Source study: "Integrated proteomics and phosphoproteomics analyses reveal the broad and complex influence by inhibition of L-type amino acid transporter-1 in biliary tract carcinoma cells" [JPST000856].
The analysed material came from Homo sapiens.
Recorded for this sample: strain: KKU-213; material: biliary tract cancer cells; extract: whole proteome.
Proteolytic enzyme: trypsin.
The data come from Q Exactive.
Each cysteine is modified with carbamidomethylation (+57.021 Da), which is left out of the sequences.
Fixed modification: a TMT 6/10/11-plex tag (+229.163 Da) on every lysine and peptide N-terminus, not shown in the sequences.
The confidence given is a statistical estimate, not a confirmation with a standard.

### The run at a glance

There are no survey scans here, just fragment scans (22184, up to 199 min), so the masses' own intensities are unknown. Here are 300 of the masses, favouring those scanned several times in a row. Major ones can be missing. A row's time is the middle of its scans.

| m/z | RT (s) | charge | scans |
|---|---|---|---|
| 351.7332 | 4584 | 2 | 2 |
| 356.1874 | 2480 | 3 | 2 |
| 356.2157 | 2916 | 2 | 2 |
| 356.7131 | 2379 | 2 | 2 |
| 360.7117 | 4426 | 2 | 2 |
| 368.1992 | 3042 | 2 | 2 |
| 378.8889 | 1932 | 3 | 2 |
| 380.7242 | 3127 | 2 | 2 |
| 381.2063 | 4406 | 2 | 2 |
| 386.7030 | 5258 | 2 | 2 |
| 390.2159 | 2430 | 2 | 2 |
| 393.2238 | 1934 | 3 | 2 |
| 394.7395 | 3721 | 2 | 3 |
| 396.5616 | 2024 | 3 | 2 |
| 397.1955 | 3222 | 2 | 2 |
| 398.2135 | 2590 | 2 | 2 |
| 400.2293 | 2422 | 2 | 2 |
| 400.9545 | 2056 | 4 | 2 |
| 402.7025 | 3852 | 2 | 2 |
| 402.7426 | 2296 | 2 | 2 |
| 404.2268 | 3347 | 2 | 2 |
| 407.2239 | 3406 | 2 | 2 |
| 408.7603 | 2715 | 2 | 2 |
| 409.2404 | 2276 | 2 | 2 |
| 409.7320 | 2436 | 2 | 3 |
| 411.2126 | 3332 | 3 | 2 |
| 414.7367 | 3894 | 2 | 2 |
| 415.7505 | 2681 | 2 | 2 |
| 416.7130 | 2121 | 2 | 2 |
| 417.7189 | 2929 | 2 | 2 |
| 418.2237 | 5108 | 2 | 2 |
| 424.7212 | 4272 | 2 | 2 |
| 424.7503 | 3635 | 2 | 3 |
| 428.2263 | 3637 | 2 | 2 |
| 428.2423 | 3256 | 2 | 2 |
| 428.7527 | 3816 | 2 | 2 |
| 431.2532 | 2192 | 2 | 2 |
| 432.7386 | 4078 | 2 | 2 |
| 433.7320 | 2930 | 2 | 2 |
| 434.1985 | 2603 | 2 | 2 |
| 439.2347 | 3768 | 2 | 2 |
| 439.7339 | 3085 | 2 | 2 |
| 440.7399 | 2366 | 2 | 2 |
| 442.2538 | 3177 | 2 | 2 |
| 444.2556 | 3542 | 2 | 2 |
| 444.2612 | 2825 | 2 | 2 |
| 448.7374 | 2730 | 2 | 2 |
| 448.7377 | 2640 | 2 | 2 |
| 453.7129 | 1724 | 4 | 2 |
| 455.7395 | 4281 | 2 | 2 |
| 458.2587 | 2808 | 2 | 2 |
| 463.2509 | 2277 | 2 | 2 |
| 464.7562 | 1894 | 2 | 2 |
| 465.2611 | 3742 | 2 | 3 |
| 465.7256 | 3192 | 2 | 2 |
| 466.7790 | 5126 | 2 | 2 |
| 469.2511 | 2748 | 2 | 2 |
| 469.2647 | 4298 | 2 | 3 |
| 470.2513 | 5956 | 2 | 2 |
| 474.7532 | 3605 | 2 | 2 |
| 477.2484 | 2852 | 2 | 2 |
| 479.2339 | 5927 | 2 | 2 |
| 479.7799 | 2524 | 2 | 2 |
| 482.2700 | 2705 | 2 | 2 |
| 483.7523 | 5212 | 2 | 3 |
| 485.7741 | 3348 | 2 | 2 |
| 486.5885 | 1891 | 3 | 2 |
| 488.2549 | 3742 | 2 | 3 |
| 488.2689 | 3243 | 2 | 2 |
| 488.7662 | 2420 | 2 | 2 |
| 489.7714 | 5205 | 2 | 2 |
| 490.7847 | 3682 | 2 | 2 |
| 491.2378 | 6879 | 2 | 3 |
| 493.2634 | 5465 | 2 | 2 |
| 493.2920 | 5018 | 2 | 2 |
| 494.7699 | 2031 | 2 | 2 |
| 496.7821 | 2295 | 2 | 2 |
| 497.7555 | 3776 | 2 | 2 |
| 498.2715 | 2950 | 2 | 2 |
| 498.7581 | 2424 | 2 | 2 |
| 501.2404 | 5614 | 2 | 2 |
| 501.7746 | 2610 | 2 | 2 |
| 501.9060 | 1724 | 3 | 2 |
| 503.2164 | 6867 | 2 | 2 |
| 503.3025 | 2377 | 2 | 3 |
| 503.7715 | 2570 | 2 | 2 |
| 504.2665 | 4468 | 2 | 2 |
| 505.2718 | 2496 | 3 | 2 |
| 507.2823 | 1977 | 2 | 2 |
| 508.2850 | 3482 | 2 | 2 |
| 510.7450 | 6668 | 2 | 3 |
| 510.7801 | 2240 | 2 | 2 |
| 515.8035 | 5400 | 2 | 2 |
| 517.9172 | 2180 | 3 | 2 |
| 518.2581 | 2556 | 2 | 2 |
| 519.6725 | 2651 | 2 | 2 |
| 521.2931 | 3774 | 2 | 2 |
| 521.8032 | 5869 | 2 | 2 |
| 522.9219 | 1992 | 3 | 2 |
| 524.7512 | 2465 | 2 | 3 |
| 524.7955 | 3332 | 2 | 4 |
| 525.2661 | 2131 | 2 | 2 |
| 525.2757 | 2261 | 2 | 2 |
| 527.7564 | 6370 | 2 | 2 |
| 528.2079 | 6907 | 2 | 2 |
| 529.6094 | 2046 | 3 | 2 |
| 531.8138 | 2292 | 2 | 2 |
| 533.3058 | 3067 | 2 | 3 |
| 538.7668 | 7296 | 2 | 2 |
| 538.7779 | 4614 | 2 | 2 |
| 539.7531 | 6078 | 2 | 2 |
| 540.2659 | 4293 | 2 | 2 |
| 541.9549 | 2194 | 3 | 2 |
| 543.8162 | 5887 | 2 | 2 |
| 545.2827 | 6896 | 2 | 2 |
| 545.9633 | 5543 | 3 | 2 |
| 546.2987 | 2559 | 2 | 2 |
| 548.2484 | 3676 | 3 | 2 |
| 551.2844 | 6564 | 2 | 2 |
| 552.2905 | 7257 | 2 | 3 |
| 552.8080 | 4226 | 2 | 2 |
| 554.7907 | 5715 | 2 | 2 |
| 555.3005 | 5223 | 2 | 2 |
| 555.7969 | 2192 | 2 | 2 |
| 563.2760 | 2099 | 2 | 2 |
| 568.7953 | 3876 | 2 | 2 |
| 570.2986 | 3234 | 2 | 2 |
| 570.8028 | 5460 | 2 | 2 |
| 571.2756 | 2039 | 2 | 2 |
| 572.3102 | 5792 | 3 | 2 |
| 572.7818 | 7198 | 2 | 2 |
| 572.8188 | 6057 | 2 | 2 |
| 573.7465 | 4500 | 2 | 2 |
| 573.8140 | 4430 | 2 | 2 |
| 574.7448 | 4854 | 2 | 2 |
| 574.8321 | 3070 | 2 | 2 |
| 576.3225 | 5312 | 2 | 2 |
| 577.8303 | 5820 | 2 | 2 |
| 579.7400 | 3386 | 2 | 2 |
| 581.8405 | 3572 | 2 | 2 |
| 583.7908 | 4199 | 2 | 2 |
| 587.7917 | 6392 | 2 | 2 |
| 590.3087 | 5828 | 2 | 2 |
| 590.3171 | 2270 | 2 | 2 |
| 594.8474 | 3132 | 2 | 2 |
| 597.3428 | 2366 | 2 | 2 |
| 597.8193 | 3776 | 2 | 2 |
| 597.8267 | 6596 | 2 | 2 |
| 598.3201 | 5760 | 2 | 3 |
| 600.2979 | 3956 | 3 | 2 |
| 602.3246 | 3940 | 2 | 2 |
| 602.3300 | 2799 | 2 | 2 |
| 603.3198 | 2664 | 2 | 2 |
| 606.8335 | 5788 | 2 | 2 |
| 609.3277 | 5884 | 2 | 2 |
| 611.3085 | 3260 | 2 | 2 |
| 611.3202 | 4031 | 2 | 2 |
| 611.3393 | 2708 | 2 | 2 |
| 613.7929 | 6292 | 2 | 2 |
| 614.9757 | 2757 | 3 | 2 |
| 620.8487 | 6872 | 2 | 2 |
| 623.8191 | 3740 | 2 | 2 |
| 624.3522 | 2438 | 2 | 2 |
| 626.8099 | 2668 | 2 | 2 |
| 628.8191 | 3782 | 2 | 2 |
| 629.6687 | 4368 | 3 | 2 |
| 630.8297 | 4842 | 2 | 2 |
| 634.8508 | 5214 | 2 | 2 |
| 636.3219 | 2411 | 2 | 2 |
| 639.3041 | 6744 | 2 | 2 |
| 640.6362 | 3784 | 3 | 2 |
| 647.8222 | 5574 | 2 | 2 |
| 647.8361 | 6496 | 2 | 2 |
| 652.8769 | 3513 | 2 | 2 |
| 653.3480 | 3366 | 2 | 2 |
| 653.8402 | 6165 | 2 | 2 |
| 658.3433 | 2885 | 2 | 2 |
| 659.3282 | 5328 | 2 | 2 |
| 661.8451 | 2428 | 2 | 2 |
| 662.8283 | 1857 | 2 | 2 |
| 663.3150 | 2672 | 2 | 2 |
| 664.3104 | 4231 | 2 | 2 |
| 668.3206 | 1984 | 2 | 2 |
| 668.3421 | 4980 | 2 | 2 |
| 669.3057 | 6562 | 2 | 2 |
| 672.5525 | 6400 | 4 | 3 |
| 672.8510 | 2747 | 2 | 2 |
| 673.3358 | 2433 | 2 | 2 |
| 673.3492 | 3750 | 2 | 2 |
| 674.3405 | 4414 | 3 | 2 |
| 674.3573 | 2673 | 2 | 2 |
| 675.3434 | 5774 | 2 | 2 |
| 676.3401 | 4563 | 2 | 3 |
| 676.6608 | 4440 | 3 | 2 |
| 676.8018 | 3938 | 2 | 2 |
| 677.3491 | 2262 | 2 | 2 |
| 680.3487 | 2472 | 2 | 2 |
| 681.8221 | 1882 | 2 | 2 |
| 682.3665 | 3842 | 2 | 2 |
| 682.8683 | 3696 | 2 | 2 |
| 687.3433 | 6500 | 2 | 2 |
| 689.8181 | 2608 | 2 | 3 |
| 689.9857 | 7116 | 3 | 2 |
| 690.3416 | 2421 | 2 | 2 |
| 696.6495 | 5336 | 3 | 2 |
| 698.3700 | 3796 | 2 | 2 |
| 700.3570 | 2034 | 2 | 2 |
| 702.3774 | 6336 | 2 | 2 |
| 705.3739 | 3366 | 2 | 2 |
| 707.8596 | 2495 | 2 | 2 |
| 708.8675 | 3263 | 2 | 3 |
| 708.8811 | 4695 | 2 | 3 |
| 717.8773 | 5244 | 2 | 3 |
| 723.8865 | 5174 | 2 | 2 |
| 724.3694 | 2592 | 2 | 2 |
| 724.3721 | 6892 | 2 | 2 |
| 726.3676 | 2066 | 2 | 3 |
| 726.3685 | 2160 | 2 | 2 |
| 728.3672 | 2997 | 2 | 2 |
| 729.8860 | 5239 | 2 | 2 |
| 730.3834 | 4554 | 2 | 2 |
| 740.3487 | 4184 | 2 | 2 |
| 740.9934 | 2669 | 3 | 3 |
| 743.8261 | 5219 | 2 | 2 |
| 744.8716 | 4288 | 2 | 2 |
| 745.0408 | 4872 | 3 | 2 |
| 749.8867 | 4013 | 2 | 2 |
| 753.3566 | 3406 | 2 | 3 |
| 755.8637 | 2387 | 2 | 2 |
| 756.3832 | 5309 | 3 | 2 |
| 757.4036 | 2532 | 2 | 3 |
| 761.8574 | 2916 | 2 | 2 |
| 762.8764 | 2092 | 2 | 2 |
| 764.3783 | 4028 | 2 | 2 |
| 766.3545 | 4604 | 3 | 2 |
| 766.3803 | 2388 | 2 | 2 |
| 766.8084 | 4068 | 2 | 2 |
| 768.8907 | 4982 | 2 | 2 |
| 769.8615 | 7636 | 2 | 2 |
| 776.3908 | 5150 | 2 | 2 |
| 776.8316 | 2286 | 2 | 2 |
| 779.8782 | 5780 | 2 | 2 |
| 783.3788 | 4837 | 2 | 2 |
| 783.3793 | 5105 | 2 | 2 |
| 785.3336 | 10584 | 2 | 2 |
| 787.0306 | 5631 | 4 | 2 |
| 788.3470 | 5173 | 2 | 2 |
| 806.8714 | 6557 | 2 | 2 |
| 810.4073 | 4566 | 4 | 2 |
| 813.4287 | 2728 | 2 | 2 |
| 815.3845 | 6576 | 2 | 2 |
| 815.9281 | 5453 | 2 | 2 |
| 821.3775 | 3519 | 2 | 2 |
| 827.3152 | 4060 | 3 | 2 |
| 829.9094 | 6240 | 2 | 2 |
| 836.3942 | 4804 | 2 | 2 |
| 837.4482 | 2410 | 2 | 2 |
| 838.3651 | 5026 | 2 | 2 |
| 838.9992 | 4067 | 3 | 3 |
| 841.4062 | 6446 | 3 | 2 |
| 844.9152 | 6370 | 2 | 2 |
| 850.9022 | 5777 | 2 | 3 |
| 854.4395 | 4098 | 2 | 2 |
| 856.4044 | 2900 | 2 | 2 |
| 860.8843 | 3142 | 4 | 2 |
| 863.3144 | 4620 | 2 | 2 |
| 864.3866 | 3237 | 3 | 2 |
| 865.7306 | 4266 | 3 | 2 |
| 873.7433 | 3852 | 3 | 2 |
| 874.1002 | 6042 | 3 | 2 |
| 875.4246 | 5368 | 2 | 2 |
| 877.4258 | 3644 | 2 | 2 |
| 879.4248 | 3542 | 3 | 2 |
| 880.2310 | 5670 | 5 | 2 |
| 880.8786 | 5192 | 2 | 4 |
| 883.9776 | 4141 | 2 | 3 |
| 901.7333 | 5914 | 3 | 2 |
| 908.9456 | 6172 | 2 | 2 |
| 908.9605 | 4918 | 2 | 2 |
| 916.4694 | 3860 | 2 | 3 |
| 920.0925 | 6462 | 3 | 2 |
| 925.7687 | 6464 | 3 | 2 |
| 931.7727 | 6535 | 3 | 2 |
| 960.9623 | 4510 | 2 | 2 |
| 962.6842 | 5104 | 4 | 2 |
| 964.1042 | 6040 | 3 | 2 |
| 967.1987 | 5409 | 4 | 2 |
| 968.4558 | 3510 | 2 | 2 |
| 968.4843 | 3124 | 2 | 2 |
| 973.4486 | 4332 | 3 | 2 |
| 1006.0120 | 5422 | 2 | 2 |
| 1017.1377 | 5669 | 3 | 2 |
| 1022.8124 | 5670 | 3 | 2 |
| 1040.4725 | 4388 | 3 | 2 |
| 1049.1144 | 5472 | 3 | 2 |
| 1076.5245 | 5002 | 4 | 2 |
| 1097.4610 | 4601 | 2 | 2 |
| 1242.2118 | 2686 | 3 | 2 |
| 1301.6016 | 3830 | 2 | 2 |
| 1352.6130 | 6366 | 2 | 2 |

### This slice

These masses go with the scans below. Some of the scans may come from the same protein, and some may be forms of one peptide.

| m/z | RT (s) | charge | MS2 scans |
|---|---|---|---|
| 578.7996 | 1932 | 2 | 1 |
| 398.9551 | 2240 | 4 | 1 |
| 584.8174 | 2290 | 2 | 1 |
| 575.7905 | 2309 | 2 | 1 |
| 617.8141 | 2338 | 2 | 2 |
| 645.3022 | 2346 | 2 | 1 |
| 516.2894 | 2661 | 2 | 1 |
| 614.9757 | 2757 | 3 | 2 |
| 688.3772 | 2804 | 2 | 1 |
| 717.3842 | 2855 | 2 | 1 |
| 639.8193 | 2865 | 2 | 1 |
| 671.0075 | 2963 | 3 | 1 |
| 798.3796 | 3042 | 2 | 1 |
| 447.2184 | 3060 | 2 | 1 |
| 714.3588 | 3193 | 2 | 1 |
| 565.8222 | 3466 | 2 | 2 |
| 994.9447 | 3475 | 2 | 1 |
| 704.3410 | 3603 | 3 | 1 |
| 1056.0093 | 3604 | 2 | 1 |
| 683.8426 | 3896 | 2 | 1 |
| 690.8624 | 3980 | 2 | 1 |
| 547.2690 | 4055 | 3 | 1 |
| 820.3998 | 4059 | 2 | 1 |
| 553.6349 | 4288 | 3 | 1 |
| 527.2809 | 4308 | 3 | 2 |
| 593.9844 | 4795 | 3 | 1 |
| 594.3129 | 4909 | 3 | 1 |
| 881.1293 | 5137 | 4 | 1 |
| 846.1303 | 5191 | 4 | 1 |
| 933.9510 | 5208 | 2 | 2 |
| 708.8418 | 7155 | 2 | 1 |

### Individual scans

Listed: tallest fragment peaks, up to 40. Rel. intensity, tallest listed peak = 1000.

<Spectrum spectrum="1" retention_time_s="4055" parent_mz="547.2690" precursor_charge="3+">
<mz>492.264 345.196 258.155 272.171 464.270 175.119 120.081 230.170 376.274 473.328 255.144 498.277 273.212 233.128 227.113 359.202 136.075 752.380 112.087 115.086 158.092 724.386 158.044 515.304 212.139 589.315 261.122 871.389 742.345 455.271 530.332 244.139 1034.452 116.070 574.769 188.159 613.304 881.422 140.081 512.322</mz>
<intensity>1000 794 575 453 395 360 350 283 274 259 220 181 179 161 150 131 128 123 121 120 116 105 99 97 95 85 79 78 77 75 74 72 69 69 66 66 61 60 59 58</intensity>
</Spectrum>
Ion assignments:
b_2: 492.26
b_1: 345.20
y_4^2+: 258.16
y_2: 272.17
a_2: 464.27
y_1: 175.12
imm. F: 120.08
intact tag: 230.17
y_2-NH3: 255.14
y_4-NH3: 498.28
PY-CO internal: 233.13
imm. Y: 136.08
b_4: 752.38
imm. R-NH3: 112.09
y_1-NH3: 158.09
a_4: 724.39
y_4: 515.30
b_3: 589.32
PY internal: 261.12
y_7-NH3: 871.39
y_6-NH3: 742.35
SR internal: 244.14
y_8-NH3: 1034.45
y_9^2+: 574.77
y_5-NH3: 613.30
b_5: 881.42
Sequence: DFPYEEDSRPR
Match confidence: confident
Other possibilities: none found

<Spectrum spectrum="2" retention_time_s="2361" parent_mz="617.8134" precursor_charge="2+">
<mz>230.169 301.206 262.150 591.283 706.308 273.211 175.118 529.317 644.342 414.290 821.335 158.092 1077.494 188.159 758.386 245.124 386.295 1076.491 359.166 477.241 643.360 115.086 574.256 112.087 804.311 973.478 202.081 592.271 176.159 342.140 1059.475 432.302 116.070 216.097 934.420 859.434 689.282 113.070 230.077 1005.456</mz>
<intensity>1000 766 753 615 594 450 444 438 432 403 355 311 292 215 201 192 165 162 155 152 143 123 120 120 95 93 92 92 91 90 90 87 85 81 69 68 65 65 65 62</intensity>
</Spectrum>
Ion assignments:
intact tag: 230.17
y_2: 262.15
y_5: 591.28
y_6: 706.31
y_1: 175.12
b_3: 529.32
b_4: 644.34
y_1-NH3: 158.09
b_5: 758.39
y_2-NH3: 245.12
y_4: 477.24
y_5-NH3: 574.26
imm. R-NH3: 112.09
b_7: 973.48
DN-CO internal: 202.08
NT internal: 216.10
y_6-NH3: 689.28
DN internal: 230.08
Sequence: VEADNNTSR
Match confidence: probable
Other possibilities: none found

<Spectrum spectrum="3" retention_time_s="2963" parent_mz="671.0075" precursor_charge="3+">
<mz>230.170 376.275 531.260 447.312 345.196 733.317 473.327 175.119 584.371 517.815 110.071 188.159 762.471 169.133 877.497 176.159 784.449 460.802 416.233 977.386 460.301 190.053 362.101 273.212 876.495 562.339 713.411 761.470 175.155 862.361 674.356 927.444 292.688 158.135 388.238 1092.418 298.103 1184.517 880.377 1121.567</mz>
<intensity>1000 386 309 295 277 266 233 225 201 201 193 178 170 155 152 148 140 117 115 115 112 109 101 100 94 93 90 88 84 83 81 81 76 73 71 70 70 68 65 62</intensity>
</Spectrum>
Ion assignments:
intact tag: 230.17
y_1: 376.28
b_3: 531.26
b_1: 345.20
b_5: 733.32
y_5^2+: 517.82
y_4^2+ 13C: 460.80
b_2: 416.23
b_7: 977.39
y_4^2+: 460.30
y_3: 562.34
b_6: 862.36
a_2: 388.24
b_8: 1092.42
Sequence: DADSDEN(deam)DKGEK
Match confidence: confident
Other possibilities: none found

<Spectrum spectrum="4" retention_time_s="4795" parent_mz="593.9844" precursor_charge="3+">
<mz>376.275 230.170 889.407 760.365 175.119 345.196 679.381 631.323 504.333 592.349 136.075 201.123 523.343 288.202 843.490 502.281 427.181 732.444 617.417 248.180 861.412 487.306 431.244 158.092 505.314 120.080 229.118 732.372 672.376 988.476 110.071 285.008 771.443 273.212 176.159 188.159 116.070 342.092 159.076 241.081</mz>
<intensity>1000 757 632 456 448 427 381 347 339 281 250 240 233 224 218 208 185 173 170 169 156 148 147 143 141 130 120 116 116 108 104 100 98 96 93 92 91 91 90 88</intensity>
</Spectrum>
Ion assignments:
y_1: 376.28
intact tag: 230.17
b_6: 889.41
b_5: 760.37
y_4: 679.38
b_4: 631.32
y_3: 592.35
LS internal: 201.12
b_3: 502.28
a_6: 861.41
y_2-H2O: 487.31
b_2: 431.24
y_2: 505.31
EV internal: 229.12
a_5: 732.37
b_7: 988.48
SA internal: 159.08
Sequence: NSAEEEVLSSEK
Match confidence: confident
Other possibilities: none found

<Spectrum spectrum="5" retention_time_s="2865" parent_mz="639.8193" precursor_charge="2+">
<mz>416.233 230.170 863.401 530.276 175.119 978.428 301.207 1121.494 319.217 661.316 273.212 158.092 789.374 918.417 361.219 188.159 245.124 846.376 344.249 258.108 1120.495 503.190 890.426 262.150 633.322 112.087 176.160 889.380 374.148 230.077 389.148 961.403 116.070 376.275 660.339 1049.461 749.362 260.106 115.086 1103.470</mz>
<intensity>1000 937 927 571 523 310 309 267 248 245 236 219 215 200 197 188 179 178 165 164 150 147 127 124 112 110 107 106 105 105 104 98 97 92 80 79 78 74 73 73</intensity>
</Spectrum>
Ion assignments:
b_2: 416.23
intact tag: 230.17
y_7: 863.40
b_3: 530.28
y_1: 175.12
y_8: 978.43
b_1: 301.21
b_4: 661.32
a_1: 273.21
y_1-NH3: 158.09
b_5: 789.37
b_6: 918.42
y_3: 361.22
y_2-NH3: 245.12
y_7-NH3: 846.38
QE internal: 258.11
NMQE internal: 503.19
a_6: 890.43
y_2: 262.15
a_4: 633.32
imm. R-NH3: 112.09
NMQ internal: 374.15
N(deam)N internal: 230.08
MQE internal: 389.15
y_8-NH3: 961.40
y_6: 749.36
MQ internal: 260.11
Sequence: AN(deam)NMQEVSR
Match confidence: confident
Other possibilities: none found

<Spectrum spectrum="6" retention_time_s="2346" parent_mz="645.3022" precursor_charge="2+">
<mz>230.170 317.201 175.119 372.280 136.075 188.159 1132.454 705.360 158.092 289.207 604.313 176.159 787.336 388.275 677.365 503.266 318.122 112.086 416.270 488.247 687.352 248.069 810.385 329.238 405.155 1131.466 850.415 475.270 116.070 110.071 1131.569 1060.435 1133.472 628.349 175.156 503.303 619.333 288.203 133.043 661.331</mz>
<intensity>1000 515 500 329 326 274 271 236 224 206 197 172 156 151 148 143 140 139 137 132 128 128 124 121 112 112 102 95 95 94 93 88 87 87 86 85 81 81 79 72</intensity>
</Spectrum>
Ion assignments:
intact tag: 230.17
b_1: 317.20
y_1: 175.12
imm. Y: 136.08
b_5: 705.36
y_1-NH3: 158.09
a_1: 289.21
b_4: 604.31
y_6: 787.34
a_5: 677.37
b_3: 503.27
y_2-NH3: 318.12
imm. R-NH3: 112.09
b_5-H2O: 687.35
SC internal: 248.07
y_3-NH3: 405.16
b_6-H2O: 850.42
a_3: 475.27
imm. C(cam): 133.04
Sequence: SGETTYSCR
Match confidence: confident
Other possibilities: none found

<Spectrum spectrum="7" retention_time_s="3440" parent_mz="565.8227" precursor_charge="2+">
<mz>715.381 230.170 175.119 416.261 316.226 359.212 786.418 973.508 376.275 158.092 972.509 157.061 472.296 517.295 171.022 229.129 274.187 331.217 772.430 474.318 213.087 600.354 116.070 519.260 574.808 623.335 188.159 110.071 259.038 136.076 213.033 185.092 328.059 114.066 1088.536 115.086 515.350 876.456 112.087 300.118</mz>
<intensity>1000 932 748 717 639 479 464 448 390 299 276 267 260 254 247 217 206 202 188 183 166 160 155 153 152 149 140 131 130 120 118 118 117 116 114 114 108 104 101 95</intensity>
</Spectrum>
Ion assignments:
b_4: 715.38
intact tag: 230.17
y_1: 175.12
y_4: 416.26
b_1: 359.21
b_5: 786.42
y_1-NH3: 158.09
b_2: 472.30
y_2-NH3: 229.13
a_1: 331.22
y_7: 772.43
b_3: 600.35
imm. R-NH3: 112.09
Sequence: EIQDAVAR
Match confidence: confident
Other possibilities: none found

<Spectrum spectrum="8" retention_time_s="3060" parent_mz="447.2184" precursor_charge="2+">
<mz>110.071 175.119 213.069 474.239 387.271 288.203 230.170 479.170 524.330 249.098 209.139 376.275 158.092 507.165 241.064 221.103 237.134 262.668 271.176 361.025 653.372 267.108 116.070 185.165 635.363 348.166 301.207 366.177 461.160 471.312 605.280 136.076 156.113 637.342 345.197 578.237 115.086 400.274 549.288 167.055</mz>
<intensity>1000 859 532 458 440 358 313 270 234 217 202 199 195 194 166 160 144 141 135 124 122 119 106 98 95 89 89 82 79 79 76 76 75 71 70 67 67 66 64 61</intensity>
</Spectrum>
Ion assignments: none made
Sequence: unassigned

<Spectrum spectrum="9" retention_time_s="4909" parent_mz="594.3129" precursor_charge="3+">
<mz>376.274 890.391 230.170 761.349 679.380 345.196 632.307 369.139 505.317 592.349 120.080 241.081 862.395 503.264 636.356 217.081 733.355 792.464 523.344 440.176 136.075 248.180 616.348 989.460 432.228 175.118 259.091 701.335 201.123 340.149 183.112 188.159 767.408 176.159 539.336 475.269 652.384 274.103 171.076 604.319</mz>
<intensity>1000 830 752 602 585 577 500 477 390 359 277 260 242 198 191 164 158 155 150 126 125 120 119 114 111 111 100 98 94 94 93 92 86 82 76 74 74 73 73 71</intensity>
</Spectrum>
Compared with scan 4, this peptide measures about 0.99 Da heavier. Shared peaks include that scan's y_1, y_2, y_3 and y_4. Moved by the same mass: that scan's b_2 to 432.23, b_3 to 503.26, b_4 to 632.31, b_5 to 761.35, b_6 to 890.39.
Ion assignments:
y_1: 376.27
b_6: 890.39
intact tag: 230.17
b_5: 761.35
y_4: 679.38
b_1: 345.20
b_4: 632.31
y_2: 505.32
y_3: 592.35
EE-H2O internal: 241.08
a_6: 862.40
b_3: 503.26
SE internal: 217.08
a_5: 733.36
y_5: 792.46
b_7: 989.46
b_2: 432.23
EE internal: 259.09
LS internal: 201.12
LS-H2O internal: 183.11
a_3: 475.27
Sequence: N(deam)SAEEEVLSSEK
Match confidence: confident
Other possibilities: none found

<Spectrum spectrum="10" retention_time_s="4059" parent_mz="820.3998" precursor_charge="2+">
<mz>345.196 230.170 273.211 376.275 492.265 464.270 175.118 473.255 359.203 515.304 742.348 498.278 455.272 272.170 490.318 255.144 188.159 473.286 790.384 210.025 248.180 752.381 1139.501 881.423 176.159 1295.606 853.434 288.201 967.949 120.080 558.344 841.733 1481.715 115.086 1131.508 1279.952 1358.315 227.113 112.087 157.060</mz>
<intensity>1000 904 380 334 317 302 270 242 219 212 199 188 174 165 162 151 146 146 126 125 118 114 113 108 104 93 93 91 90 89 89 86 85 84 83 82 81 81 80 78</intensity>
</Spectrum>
Same neutral mass as scan 1, in a different charge state and at about the same time. Shared peaks include scan 1's b_1, b_2, b_4, b_5, y_1, y_2 and y_4.
Ion assignments:
b_1: 345.20
intact tag: 230.17
b_2: 492.27
a_2: 464.27
y_1: 175.12
y_4: 515.30
y_6-NH3: 742.35
y_4-NH3: 498.28
y_2: 272.17
y_2-NH3: 255.14
b_4: 752.38
b_5: 881.42
y_10: 1295.61
a_5: 853.43
imm. F: 120.08
y_9-NH3: 1131.51
imm. R-NH3: 112.09
Sequence: DFPYEEDSRPR
Match confidence: confident
Other possibilities: none found

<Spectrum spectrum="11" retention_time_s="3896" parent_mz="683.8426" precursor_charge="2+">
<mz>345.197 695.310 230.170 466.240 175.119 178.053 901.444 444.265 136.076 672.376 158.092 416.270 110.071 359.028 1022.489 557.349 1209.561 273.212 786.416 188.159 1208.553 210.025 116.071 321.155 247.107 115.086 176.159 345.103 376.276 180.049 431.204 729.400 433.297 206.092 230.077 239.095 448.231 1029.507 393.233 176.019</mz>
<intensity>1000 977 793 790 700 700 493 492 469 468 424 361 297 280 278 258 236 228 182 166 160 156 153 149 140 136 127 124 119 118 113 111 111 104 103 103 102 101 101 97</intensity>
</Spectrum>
Ion assignments:
b_1: 345.20
y_6: 695.31
intact tag: 230.17
y_3: 466.24
y_1: 175.12
b_7: 901.44
b_2: 444.27
imm. Y: 136.08
b_4: 672.38
y_1-NH3: 158.09
a_2: 416.27
y_9: 1022.49
b_3: 557.35
b_6: 786.42
y_2-NH3: 321.16
DGGD internal: 345.10
b_5: 729.40
DGG internal: 230.08
y_3-H2O: 448.23
b_8: 1029.51
Sequence: DVIDGGDQYR
Match confidence: confident
Other possibilities: none found

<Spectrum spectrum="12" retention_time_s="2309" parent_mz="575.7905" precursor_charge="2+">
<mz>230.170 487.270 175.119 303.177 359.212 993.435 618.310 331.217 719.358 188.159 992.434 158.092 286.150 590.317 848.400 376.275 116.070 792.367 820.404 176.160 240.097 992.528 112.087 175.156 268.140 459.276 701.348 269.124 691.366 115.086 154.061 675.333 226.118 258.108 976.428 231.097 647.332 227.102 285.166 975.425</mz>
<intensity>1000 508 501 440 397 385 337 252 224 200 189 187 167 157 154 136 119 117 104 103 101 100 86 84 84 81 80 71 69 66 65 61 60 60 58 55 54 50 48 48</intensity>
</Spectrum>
Ion assignments:
intact tag: 230.17
b_2: 487.27
y_1: 175.12
y_2: 303.18
b_1: 359.21
b_3: 618.31
a_1: 331.22
b_4: 719.36
y_1-NH3: 158.09
y_2-NH3: 286.15
a_3: 590.32
b_5: 848.40
y_6: 792.37
a_5: 820.40
EQ-H2O internal: 240.10
imm. R-NH3: 112.09
a_2: 459.28
b_4-H2O: 701.35
a_4: 691.37
EQ internal: 258.11
TE internal: 231.10
y_2-H2O: 285.17
Sequence: EQMTEQR
Match confidence: confident
Other possibilities: none found

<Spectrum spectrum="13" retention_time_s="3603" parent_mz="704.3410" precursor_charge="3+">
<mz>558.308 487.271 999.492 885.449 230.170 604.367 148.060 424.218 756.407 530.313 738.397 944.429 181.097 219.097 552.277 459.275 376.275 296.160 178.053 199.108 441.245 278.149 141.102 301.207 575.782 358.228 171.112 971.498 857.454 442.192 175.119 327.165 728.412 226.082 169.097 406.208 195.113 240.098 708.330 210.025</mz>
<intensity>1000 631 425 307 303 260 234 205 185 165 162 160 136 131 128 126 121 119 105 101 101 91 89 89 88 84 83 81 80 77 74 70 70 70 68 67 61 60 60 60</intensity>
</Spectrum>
Ion assignments:
b_4: 558.31
b_3: 487.27
b_8: 999.49
b_7: 885.45
intact tag: 230.17
y_1: 148.06
PPTQ internal: 424.22
b_6: 756.41
a_4: 530.31
b_6-H2O: 738.40
y_9: 944.43
PT-H2O internal: 181.10
y_2: 219.10
PPTQQ internal: 552.28
a_3: 459.28
PPT internal: 296.16
PT internal: 199.11
PPT-H2O internal: 278.15
AP-CO internal: 141.10
b_1: 301.21
b_2: 358.23
PT-CO internal: 171.11
a_8: 971.50
a_7: 857.45
PTEN internal: 442.19
PTQ internal: 327.17
a_6: 728.41
AP internal: 169.10
PP internal: 195.11
Sequence: AGEAPTENPAPPTQQSSAE
Match confidence: confident
Other possibilities: none found

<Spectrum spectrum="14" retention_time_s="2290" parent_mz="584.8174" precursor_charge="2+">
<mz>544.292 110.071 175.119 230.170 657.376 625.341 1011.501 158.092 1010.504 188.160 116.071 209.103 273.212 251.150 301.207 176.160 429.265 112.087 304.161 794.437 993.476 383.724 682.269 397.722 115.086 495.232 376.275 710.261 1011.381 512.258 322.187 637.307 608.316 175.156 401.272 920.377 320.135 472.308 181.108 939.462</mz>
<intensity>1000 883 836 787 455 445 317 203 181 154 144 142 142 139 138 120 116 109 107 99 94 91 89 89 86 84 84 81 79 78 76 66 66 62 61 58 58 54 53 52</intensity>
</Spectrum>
Ion assignments:
b_3: 544.29
imm. H: 110.07
y_1: 175.12
intact tag: 230.17
b_4: 657.38
y_5: 625.34
y_1-NH3: 158.09
HA internal: 209.10
a_1: 273.21
LH internal: 251.15
b_1: 301.21
b_2: 429.27
imm. R-NH3: 112.09
y_2: 304.16
b_5: 794.44
b_5^2+: 397.72
y_4-NH3: 495.23
y_4: 512.26
LHA internal: 322.19
y_5-NH3: 608.32
a_2: 401.27
HA-CO internal: 181.11
Sequence: AQDLHAER
Match confidence: confident
Other possibilities: none found

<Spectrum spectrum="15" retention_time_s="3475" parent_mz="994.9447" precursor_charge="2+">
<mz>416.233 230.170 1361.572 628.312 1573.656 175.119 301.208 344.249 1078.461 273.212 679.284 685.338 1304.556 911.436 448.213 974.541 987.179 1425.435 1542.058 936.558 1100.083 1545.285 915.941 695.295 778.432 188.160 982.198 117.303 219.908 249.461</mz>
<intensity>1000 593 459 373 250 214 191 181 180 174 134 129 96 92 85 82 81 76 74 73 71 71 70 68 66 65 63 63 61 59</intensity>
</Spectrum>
Ion assignments:
b_2: 416.23
intact tag: 230.17
y_13: 1361.57
b_4: 628.31
y_15: 1573.66
y_1: 175.12
b_1: 301.21
y_10: 1078.46
a_1: 273.21
y_6: 679.28
b_5: 685.34
y_12: 1304.56
b_7: 911.44
y_4: 448.21
Sequence: ADPDGPEAQAEACSGER
Match confidence: confident
Other possibilities: none found

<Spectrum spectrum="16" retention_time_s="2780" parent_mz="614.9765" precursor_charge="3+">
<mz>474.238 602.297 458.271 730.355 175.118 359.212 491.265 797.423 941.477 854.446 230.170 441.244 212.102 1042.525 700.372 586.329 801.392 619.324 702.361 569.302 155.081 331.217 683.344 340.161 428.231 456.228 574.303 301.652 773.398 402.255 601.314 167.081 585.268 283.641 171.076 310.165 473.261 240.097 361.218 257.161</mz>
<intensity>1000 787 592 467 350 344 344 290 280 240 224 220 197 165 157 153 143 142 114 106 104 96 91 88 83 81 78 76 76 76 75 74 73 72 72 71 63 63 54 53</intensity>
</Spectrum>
Ion assignments:
b_2: 474.24
b_3: 602.30
y_4: 458.27
b_4: 730.36
y_1: 175.12
b_1: 359.21
y_7: 797.42
y_9: 941.48
y_8: 854.45
intact tag: 230.17
y_4-NH3: 441.24
PN internal: 212.10
y_10: 1042.53
y_6: 700.37
y_5: 586.33
b_5: 801.39
a_4: 702.36
y_5-NH3: 569.30
GP internal: 155.08
a_1: 331.22
y_6-NH3: 683.34
PNQ internal: 340.16
b_2-H2O: 456.23
a_3: 574.30
a_5: 773.40
b_3-NH3: 585.27
y_3: 361.22
y_2-NH3: 257.16
Sequence: EN(deam)QQATSGPNQPSVR
Match confidence: probable
Other possibilities: ENQ(deam)QATSGPNQPSVR [unlikely]
Same sequence; the site is what is uncertain.

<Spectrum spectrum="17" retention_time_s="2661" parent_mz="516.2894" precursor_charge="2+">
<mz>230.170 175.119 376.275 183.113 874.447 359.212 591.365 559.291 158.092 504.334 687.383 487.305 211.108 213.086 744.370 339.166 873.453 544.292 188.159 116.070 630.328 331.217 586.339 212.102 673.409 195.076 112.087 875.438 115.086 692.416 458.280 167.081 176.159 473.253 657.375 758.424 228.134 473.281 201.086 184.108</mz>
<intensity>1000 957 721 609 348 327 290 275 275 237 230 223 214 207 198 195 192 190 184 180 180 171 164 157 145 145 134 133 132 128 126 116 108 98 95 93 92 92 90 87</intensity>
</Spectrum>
Ion assignments:
intact tag: 230.17
y_1: 175.12
b_1: 359.21
b_3: 559.29
y_1-NH3: 158.09
b_5: 744.37
b_4: 630.33
a_1: 331.22
imm. R-NH3: 112.09
y_4: 473.28
Sequence: EAEANLR
Match confidence: likely
Other possibilities: DVDNALR [unlikely]
Different peptides fit this precursor.

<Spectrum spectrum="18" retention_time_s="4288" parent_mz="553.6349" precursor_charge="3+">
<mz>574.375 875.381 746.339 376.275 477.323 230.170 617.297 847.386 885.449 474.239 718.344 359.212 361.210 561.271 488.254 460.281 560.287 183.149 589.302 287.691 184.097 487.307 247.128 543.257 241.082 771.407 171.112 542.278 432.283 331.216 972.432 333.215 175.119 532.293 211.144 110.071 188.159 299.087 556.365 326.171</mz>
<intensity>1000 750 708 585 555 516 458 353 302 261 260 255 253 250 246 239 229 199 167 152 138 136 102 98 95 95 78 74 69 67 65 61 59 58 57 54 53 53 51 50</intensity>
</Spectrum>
Ion assignments:
y_3: 574.38
b_5: 875.38
b_4: 746.34
y_1: 376.28
y_2: 477.32
intact tag: 230.17
b_3: 617.30
a_5: 847.39
a_4: 718.34
b_1: 359.21
b_2: 488.25
PL-CO internal: 183.15
a_3: 589.30
y_3^2+: 287.69
a_1: 331.22
b_6: 972.43
PL internal: 211.14
y_3-H2O: 556.37
Sequence: EEEEEPLPTK
Match confidence: confident
Other possibilities: none found

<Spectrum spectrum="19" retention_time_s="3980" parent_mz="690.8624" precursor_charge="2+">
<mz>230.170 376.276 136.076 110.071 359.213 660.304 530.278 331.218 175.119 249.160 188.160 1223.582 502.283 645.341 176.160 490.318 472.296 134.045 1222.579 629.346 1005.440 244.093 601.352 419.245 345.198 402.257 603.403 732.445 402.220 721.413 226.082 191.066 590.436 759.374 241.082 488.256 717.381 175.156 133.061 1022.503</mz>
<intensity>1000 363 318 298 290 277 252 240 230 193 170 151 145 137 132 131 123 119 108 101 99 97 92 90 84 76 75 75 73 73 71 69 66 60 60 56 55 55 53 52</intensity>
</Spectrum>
Ion assignments:
intact tag: 230.17
y_1: 376.28
b_1: 359.21
b_4: 660.30
a_1: 331.22
b_7: 1005.44
y_4: 721.41
b_5: 759.37
b_2: 488.26
y_7: 1022.50
Sequence: EEGDVMDK
Match confidence: probable
Other possibilities: none found

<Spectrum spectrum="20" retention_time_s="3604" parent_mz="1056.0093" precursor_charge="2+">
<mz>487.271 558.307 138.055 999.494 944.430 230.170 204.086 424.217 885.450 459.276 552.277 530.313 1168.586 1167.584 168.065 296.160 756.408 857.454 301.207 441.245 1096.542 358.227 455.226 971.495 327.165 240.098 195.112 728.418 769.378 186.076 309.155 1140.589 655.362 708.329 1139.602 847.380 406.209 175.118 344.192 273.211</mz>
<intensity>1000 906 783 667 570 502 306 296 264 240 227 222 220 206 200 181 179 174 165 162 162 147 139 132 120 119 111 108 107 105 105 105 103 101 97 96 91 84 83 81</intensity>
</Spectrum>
Same neutral mass as scan 13, at another charge and at about the same time. Shared peaks include scan 13's b_1, b_2, b_3, b_4, b_6, b_7, b_8 and y_9.
Ion assignments:
b_3: 487.27
b_4: 558.31
b_8: 999.49
y_9: 944.43
intact tag: 230.17
PPTQ internal: 424.22
b_7: 885.45
a_3: 459.28
PPTQQ internal: 552.28
a_4: 530.31
b_10 13C: 1168.59
b_10: 1167.58
PPT internal: 296.16
b_6: 756.41
a_7: 857.45
b_1: 301.21
b_9: 1096.54
b_2: 358.23
PTQQ internal: 455.23
a_8: 971.50
PTQ internal: 327.17
PP internal: 195.11
a_6: 728.42
PTQ-H2O internal: 309.16
b_5: 655.36
y_8: 847.38
a_1: 273.21
Sequence: AGEAPTENPAPPTQQSSAE
Match confidence: confident
Other possibilities: none found

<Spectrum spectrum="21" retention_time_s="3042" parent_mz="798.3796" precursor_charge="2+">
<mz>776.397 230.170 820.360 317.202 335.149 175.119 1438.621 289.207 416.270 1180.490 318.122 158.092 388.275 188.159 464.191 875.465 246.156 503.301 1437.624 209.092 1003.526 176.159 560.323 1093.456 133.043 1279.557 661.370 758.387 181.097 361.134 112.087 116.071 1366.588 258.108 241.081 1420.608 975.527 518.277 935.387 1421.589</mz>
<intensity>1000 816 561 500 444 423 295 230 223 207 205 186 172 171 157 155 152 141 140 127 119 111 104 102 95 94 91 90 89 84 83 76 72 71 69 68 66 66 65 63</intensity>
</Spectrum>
Ion assignments:
b_6: 776.40
intact tag: 230.17
y_6: 820.36
b_1: 317.20
y_2: 335.15
y_1: 175.12
a_1: 289.21
b_2: 416.27
y_10: 1180.49
y_2-NH3: 318.12
y_1-NH3: 158.09
a_2: 388.28
y_3: 464.19
b_7: 875.47
b_3: 503.30
b_8: 1003.53
b_4: 560.32
y_9: 1093.46
imm. C(cam): 133.04
y_11: 1279.56
b_5: 661.37
b_6-H2O: 758.39
SGTD internal: 361.13
imm. R-NH3: 112.09
QE internal: 258.11
a_8: 975.53
y_7: 935.39
Sequence: SVSGTDVQEECR
Match confidence: confident
Other possibilities: none found

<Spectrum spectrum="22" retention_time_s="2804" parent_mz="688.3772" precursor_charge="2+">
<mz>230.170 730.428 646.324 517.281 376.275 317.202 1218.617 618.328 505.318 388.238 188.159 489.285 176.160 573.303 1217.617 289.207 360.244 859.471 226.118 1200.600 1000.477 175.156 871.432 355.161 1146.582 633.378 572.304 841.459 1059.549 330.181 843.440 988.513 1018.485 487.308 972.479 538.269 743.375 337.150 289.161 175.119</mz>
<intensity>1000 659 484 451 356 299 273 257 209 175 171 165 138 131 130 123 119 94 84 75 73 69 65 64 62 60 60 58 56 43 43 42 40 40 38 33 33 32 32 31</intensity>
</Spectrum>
Ion assignments:
intact tag: 230.17
y_4: 730.43
b_4: 646.32
b_3: 517.28
y_1: 376.28
b_1: 317.20
a_4: 618.33
y_2: 505.32
b_2: 388.24
a_3: 489.29
a_1: 289.21
a_2: 360.24
y_5: 859.47
PQ internal: 226.12
b_7: 1000.48
b_6: 871.43
EPQ internal: 355.16
y_3: 633.38
y_5-H2O: 841.46
y_7: 1059.55
a_6: 843.44
y_6: 988.51
y_2-H2O: 487.31
a_7: 972.48
b_5: 743.38
EPQ-H2O internal: 337.15
Sequence: SAEEPQEK
Match confidence: confident
Other possibilities: none found

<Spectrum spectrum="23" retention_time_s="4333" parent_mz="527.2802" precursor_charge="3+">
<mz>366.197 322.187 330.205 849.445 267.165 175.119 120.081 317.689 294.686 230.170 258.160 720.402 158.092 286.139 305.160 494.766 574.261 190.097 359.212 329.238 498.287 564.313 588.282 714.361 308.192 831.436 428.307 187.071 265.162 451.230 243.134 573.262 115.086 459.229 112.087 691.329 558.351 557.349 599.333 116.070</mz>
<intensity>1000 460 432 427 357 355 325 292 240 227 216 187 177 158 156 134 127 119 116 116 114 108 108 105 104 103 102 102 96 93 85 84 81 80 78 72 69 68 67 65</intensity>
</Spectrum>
Ion assignments:
b_4^2+: 366.20
y_2: 322.19
y_7: 849.45
y_1: 175.12
imm. F: 120.08
intact tag: 230.17
b_2^2+: 258.16
y_6: 720.40
y_1-NH3: 158.09
EGV internal: 286.14
y_2-NH3: 305.16
b_1: 359.21
b_2-NH3: 498.29
y_4: 564.31
b_4-NH3: 714.36
y_7-H2O: 831.44
EG internal: 187.07
y_3: 451.23
IE internal: 243.13
b_6^2+: 459.23
imm. R-NH3: 112.09
b_3-NH3: 599.33
Sequence: ERTN(deam)EGVIEFR
Match confidence: confident
Other possibilities: none found

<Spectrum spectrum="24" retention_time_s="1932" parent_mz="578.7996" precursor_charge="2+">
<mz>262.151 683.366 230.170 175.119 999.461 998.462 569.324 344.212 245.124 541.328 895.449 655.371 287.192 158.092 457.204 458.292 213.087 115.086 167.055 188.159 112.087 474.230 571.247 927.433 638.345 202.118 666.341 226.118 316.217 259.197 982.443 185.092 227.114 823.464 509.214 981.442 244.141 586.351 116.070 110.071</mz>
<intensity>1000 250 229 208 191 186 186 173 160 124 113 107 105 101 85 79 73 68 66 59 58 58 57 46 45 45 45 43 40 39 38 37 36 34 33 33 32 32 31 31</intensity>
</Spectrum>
Ion assignments:
y_2: 262.15
b_5: 683.37
intact tag: 230.17
y_1: 175.12
b_4: 569.32
b_2: 344.21
y_2-NH3: 245.12
a_4: 541.33
b_7: 895.45
a_5: 655.37
b_1: 287.19
y_1-NH3: 158.09
y_4-NH3: 457.20
PD internal: 213.09
imm. R-NH3: 112.09
y_4: 474.23
y_5-NH3: 571.25
b_5-NH3: 666.34
PQ internal: 226.12
a_2: 316.22
a_1: 259.20
PD-CO internal: 185.09
y_2-H2O: 244.14
Sequence: GGPQNPDSR
Match confidence: confident
Other possibilities: none found

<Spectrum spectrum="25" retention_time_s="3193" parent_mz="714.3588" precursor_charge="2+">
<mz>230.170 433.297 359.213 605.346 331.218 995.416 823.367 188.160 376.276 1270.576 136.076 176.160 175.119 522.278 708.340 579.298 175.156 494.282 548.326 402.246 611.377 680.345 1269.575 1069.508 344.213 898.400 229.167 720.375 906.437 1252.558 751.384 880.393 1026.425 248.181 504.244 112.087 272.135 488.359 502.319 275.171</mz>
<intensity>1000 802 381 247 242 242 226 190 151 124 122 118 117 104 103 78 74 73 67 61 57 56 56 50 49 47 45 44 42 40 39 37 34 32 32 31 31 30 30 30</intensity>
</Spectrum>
Ion assignments:
intact tag: 230.17
y_2: 433.30
b_1: 359.21
y_4: 605.35
a_1: 331.22
b_7: 995.42
b_5: 823.37
y_1: 376.28
imm. Y: 136.08
b_2: 522.28
b_4: 708.34
b_3: 579.30
a_2: 494.28
y_3: 548.33
a_4: 680.35
y_8: 1069.51
y_5: 720.38
y_7: 906.44
b_6: 880.39
Sequence: EYGEDGN(deam)GK
Match confidence: confident
Other possibilities: none found

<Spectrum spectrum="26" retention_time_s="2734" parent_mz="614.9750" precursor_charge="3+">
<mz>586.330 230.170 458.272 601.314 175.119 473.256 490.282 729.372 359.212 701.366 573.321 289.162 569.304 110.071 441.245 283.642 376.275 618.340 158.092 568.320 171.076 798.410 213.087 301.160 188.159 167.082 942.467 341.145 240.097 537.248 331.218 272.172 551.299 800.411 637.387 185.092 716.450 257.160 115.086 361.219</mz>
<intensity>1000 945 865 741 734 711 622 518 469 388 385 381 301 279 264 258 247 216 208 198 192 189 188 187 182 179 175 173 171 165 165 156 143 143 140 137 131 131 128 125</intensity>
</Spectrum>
Same precursor as scan 16. A modification may sit on another residue here, which would move the fragments between the two sites. The peaks in common include scan 16's b_1, y_1, y_3, y_4 and y_5.
Ion assignments:
y_5: 586.33
intact tag: 230.17
y_4: 458.27
b_3: 601.31
y_1: 175.12
b_2: 473.26
b_4: 729.37
b_1: 359.21
a_3: 573.32
y_5-NH3: 569.30
y_4-NH3: 441.25
y_1-NH3: 158.09
y_5-H2O: 568.32
y_7: 798.41
PN(deam) internal: 213.09
PS-H2O internal: 167.08
y_9: 942.47
PN(deam)Q internal: 341.15
a_1: 331.22
b_5: 800.41
PS internal: 185.09
y_2-NH3: 257.16
y_3: 361.22
Sequence: ENQQATSGPN(deam)QPSVR
Match confidence: confident
Other possibilities: none found

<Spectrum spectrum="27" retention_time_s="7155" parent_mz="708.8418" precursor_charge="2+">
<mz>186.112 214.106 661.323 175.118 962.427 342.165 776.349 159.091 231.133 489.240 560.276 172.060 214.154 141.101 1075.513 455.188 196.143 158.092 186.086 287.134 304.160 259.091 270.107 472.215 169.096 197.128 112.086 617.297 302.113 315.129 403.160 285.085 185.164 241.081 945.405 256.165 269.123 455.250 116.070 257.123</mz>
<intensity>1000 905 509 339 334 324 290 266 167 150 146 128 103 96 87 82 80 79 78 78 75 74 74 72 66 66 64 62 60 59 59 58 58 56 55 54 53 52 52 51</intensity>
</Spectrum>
Ion assignments: none made
Sequence: no peptide assigned

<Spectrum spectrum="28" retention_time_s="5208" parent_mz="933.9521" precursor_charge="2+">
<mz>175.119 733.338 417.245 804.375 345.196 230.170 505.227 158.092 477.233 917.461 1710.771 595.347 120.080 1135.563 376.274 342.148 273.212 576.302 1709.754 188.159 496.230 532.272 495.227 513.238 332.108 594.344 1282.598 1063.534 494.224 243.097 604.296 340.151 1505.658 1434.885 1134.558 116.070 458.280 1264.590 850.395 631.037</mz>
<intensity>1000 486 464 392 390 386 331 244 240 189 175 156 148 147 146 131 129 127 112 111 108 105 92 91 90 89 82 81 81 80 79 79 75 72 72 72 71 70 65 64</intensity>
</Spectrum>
Ion assignments:
y_1: 175.12
b_4: 733.34
y_3: 417.25
b_5: 804.38
b_1: 345.20
intact tag: 230.17
b_2: 505.23
y_1-NH3: 158.09
a_2: 477.23
b_6: 917.46
a_3: 576.30
y_4: 532.27
SED internal: 332.11
y_9: 1063.53
b_3: 604.30
y_10: 1134.56
Sequence: DCVEALTTSEDIER
Match confidence: confident
Other possibilities: none found

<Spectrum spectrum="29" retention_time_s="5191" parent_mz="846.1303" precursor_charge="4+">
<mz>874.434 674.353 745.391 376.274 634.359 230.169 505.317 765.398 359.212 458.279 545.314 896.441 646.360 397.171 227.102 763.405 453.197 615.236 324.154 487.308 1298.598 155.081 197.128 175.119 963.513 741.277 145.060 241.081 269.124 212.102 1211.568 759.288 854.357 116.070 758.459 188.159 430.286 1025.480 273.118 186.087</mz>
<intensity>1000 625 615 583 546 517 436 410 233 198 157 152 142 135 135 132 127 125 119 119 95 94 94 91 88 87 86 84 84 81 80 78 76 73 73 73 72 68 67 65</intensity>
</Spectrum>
Ion assignments:
b_6: 874.43
b_4: 674.35
b_5: 745.39
y_1: 376.27
y_3: 634.36
intact tag: 230.17
y_2: 505.32
y_4: 765.40
b_1: 359.21
b_2: 458.28
b_3: 545.31
y_5: 896.44
a_4: 646.36
EP internal: 227.10
PPEE internal: 453.20
PPE internal: 324.15
y_2-H2O: 487.31
b_12-H2O: 1298.60
PG internal: 155.08
GS internal: 145.06
PGGG internal: 269.12
PGG internal: 212.10
b_11-H2O: 1211.57
a_2: 430.29
y_6: 1025.48
SGQ internal: 273.12
GQ internal: 186.09
Sequence: EVSEAEPGGGSSGDSGPPEESGQEMMEEK
Match confidence: probable
Other possibilities: none found

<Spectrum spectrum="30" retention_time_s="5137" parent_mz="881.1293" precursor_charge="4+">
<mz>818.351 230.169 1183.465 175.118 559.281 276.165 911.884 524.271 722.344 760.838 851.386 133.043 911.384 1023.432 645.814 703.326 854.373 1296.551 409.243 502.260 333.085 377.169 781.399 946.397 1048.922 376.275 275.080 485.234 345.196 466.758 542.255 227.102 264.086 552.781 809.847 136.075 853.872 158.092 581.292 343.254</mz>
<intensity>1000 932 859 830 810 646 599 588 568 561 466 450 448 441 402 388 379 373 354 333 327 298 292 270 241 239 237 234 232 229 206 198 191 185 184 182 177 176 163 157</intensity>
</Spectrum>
Ion assignments: none made
Sequence: no confident match

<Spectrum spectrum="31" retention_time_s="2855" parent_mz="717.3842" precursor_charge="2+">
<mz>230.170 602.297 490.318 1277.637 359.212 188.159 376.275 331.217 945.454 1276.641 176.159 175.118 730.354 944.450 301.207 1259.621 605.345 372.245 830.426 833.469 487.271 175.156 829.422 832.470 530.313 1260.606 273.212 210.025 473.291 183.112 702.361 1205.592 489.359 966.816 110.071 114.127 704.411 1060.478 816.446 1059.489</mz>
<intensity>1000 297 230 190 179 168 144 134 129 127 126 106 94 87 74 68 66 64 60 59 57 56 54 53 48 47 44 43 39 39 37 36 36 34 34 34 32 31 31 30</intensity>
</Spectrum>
Ion assignments:
intact tag: 230.17
b_3: 602.30
y_2: 490.32
b_1: 359.21
y_1: 376.28
a_1: 331.22
b_4: 730.35
b_6: 944.45
y_3: 605.35
b_2: 487.27
b_5: 829.42
y_5: 832.47
y_2-NH3: 473.29
a_4: 702.36
y_4: 704.41
Sequence: EQDQVN(deam)NK
Match confidence: confident
Other possibilities: none found

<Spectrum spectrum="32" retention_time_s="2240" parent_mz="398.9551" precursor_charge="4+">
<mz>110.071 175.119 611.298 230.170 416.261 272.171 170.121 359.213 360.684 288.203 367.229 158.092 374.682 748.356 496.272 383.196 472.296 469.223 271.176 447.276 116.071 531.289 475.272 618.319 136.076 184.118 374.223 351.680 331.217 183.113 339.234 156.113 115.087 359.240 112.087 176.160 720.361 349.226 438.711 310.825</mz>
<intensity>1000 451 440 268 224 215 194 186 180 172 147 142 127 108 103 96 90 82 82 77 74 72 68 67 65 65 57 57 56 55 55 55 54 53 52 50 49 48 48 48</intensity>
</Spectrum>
Ion assignments:
imm. H: 110.07
y_1: 175.12
b_3: 611.30
intact tag: 230.17
y_4: 416.26
y_2: 288.20
b_1: 367.23
y_1-NH3: 158.09
b_4^2+: 374.68
b_4: 748.36
b_2: 496.27
y_2-NH3: 271.18
y_5: 531.29
y_6: 618.32
b_1^2+: 184.12
a_1: 339.23
y_3: 359.24
imm. R-NH3: 112.09
a_4: 720.36
b_5^2+: 438.71
Sequence: HEDHQVSDGALR
Match confidence: confident
Other possibilities: none found

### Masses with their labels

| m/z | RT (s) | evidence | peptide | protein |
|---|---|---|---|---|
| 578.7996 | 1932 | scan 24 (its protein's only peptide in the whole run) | GGPQNPDSR | CHPF2 (rests on one peptide) |
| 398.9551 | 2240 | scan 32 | HEDHQVSDGALR | HECTD1 |
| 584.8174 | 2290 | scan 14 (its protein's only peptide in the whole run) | AQDLHAER | PTGES2 (rests on one peptide) |
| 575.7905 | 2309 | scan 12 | EQMTEQR | ITPR3 (or a close relative) |
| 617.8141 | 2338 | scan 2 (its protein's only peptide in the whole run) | VEADNNTSR | BBS12 (rests on one peptide) |
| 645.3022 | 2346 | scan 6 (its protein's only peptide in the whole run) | SGETTYSCR | UBR1 (rests on one peptide) |
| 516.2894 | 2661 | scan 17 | EAEANLR (uncertain) | HECTD1, if the peptide is right |
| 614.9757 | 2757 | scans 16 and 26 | ENQQATSGPN(deam)QPSVR | YBX3 |
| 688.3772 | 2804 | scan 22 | SAEEPQEK | NASP |
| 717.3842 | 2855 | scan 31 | EQDQVN(deam)NK | TAP2 |
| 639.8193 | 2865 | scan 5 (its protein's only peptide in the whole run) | AN(deam)NMQEVSR | CLPB (rests on one peptide) |
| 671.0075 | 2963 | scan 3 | DADSDEN(deam)DKGEK | PUM1 |
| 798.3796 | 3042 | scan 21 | SVSGTDVQEECR | NASP |
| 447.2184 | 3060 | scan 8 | not assigned | - |
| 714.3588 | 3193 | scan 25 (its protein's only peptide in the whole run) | EYGEDGN(deam)GK | CARNMT1 (rests on one peptide) |
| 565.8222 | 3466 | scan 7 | EIQDAVAR | TAP2 |
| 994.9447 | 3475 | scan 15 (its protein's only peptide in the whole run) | ADPDGPEAQAEACSGER | NHP2 (rests on one peptide) |
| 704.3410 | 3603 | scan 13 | AGEAPTENPAPPTQQSSAE | YBX3 |
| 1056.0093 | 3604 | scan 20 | AGEAPTENPAPPTQQSSAE | YBX3 |
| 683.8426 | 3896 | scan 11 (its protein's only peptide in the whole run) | DVIDGGDQYR | PRORP (rests on one peptide) |
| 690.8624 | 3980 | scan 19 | EEGDVMDK | PUM1 |
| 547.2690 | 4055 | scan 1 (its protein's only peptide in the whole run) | DFPYEEDSRPR | RBM17 (rests on one peptide) |
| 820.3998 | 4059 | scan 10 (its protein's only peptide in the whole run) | DFPYEEDSRPR | RBM17 (rests on one peptide) |
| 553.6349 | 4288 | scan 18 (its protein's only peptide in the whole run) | EEEEEPLPTK | ANTXR2 (rests on one peptide) |
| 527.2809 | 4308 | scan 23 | ERTN(deam)EGVIEFR | SRSF6 |
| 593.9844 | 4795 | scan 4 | NSAEEEVLSSEK | PHF14 |
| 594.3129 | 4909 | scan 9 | N(deam)SAEEEVLSSEK | PHF14 |
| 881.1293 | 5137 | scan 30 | not assigned | - |
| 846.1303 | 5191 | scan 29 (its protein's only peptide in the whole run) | EVSEAEPGGGSSGDSGPPEESGQEMMEEK | GSPT2 (rests on one peptide) |
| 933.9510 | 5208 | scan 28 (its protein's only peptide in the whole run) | DCVEALTTSEDIER | TELO2 (rests on one peptide) |
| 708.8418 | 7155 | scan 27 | not assigned | - |

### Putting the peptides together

- Scans 3 and 19: 2 peptides of Pumilio homolog 1 (PUM1, Q14671). These scans cover residues 244-255 and 271-278 of its 1186 residues.
- Scans 7 and 31: 2 peptides of Antigen peptide transporter 2 (TAP2, Q03519). These scans cover residues 128-135 and 320-327 of its 686 residues.
- Scans 13, 16, 20 and 26: 2 peptides of Y-box-binding protein 3 (YBX3, P16989). These scans cover residues 312-326 and 354-372 of its 372 residues.
- Scans 21 and 22: 2 peptides of Nuclear autoantigenic sperm protein (NASP, P49321). These scans cover residues 191-198 and 244-255 of its 788 residues.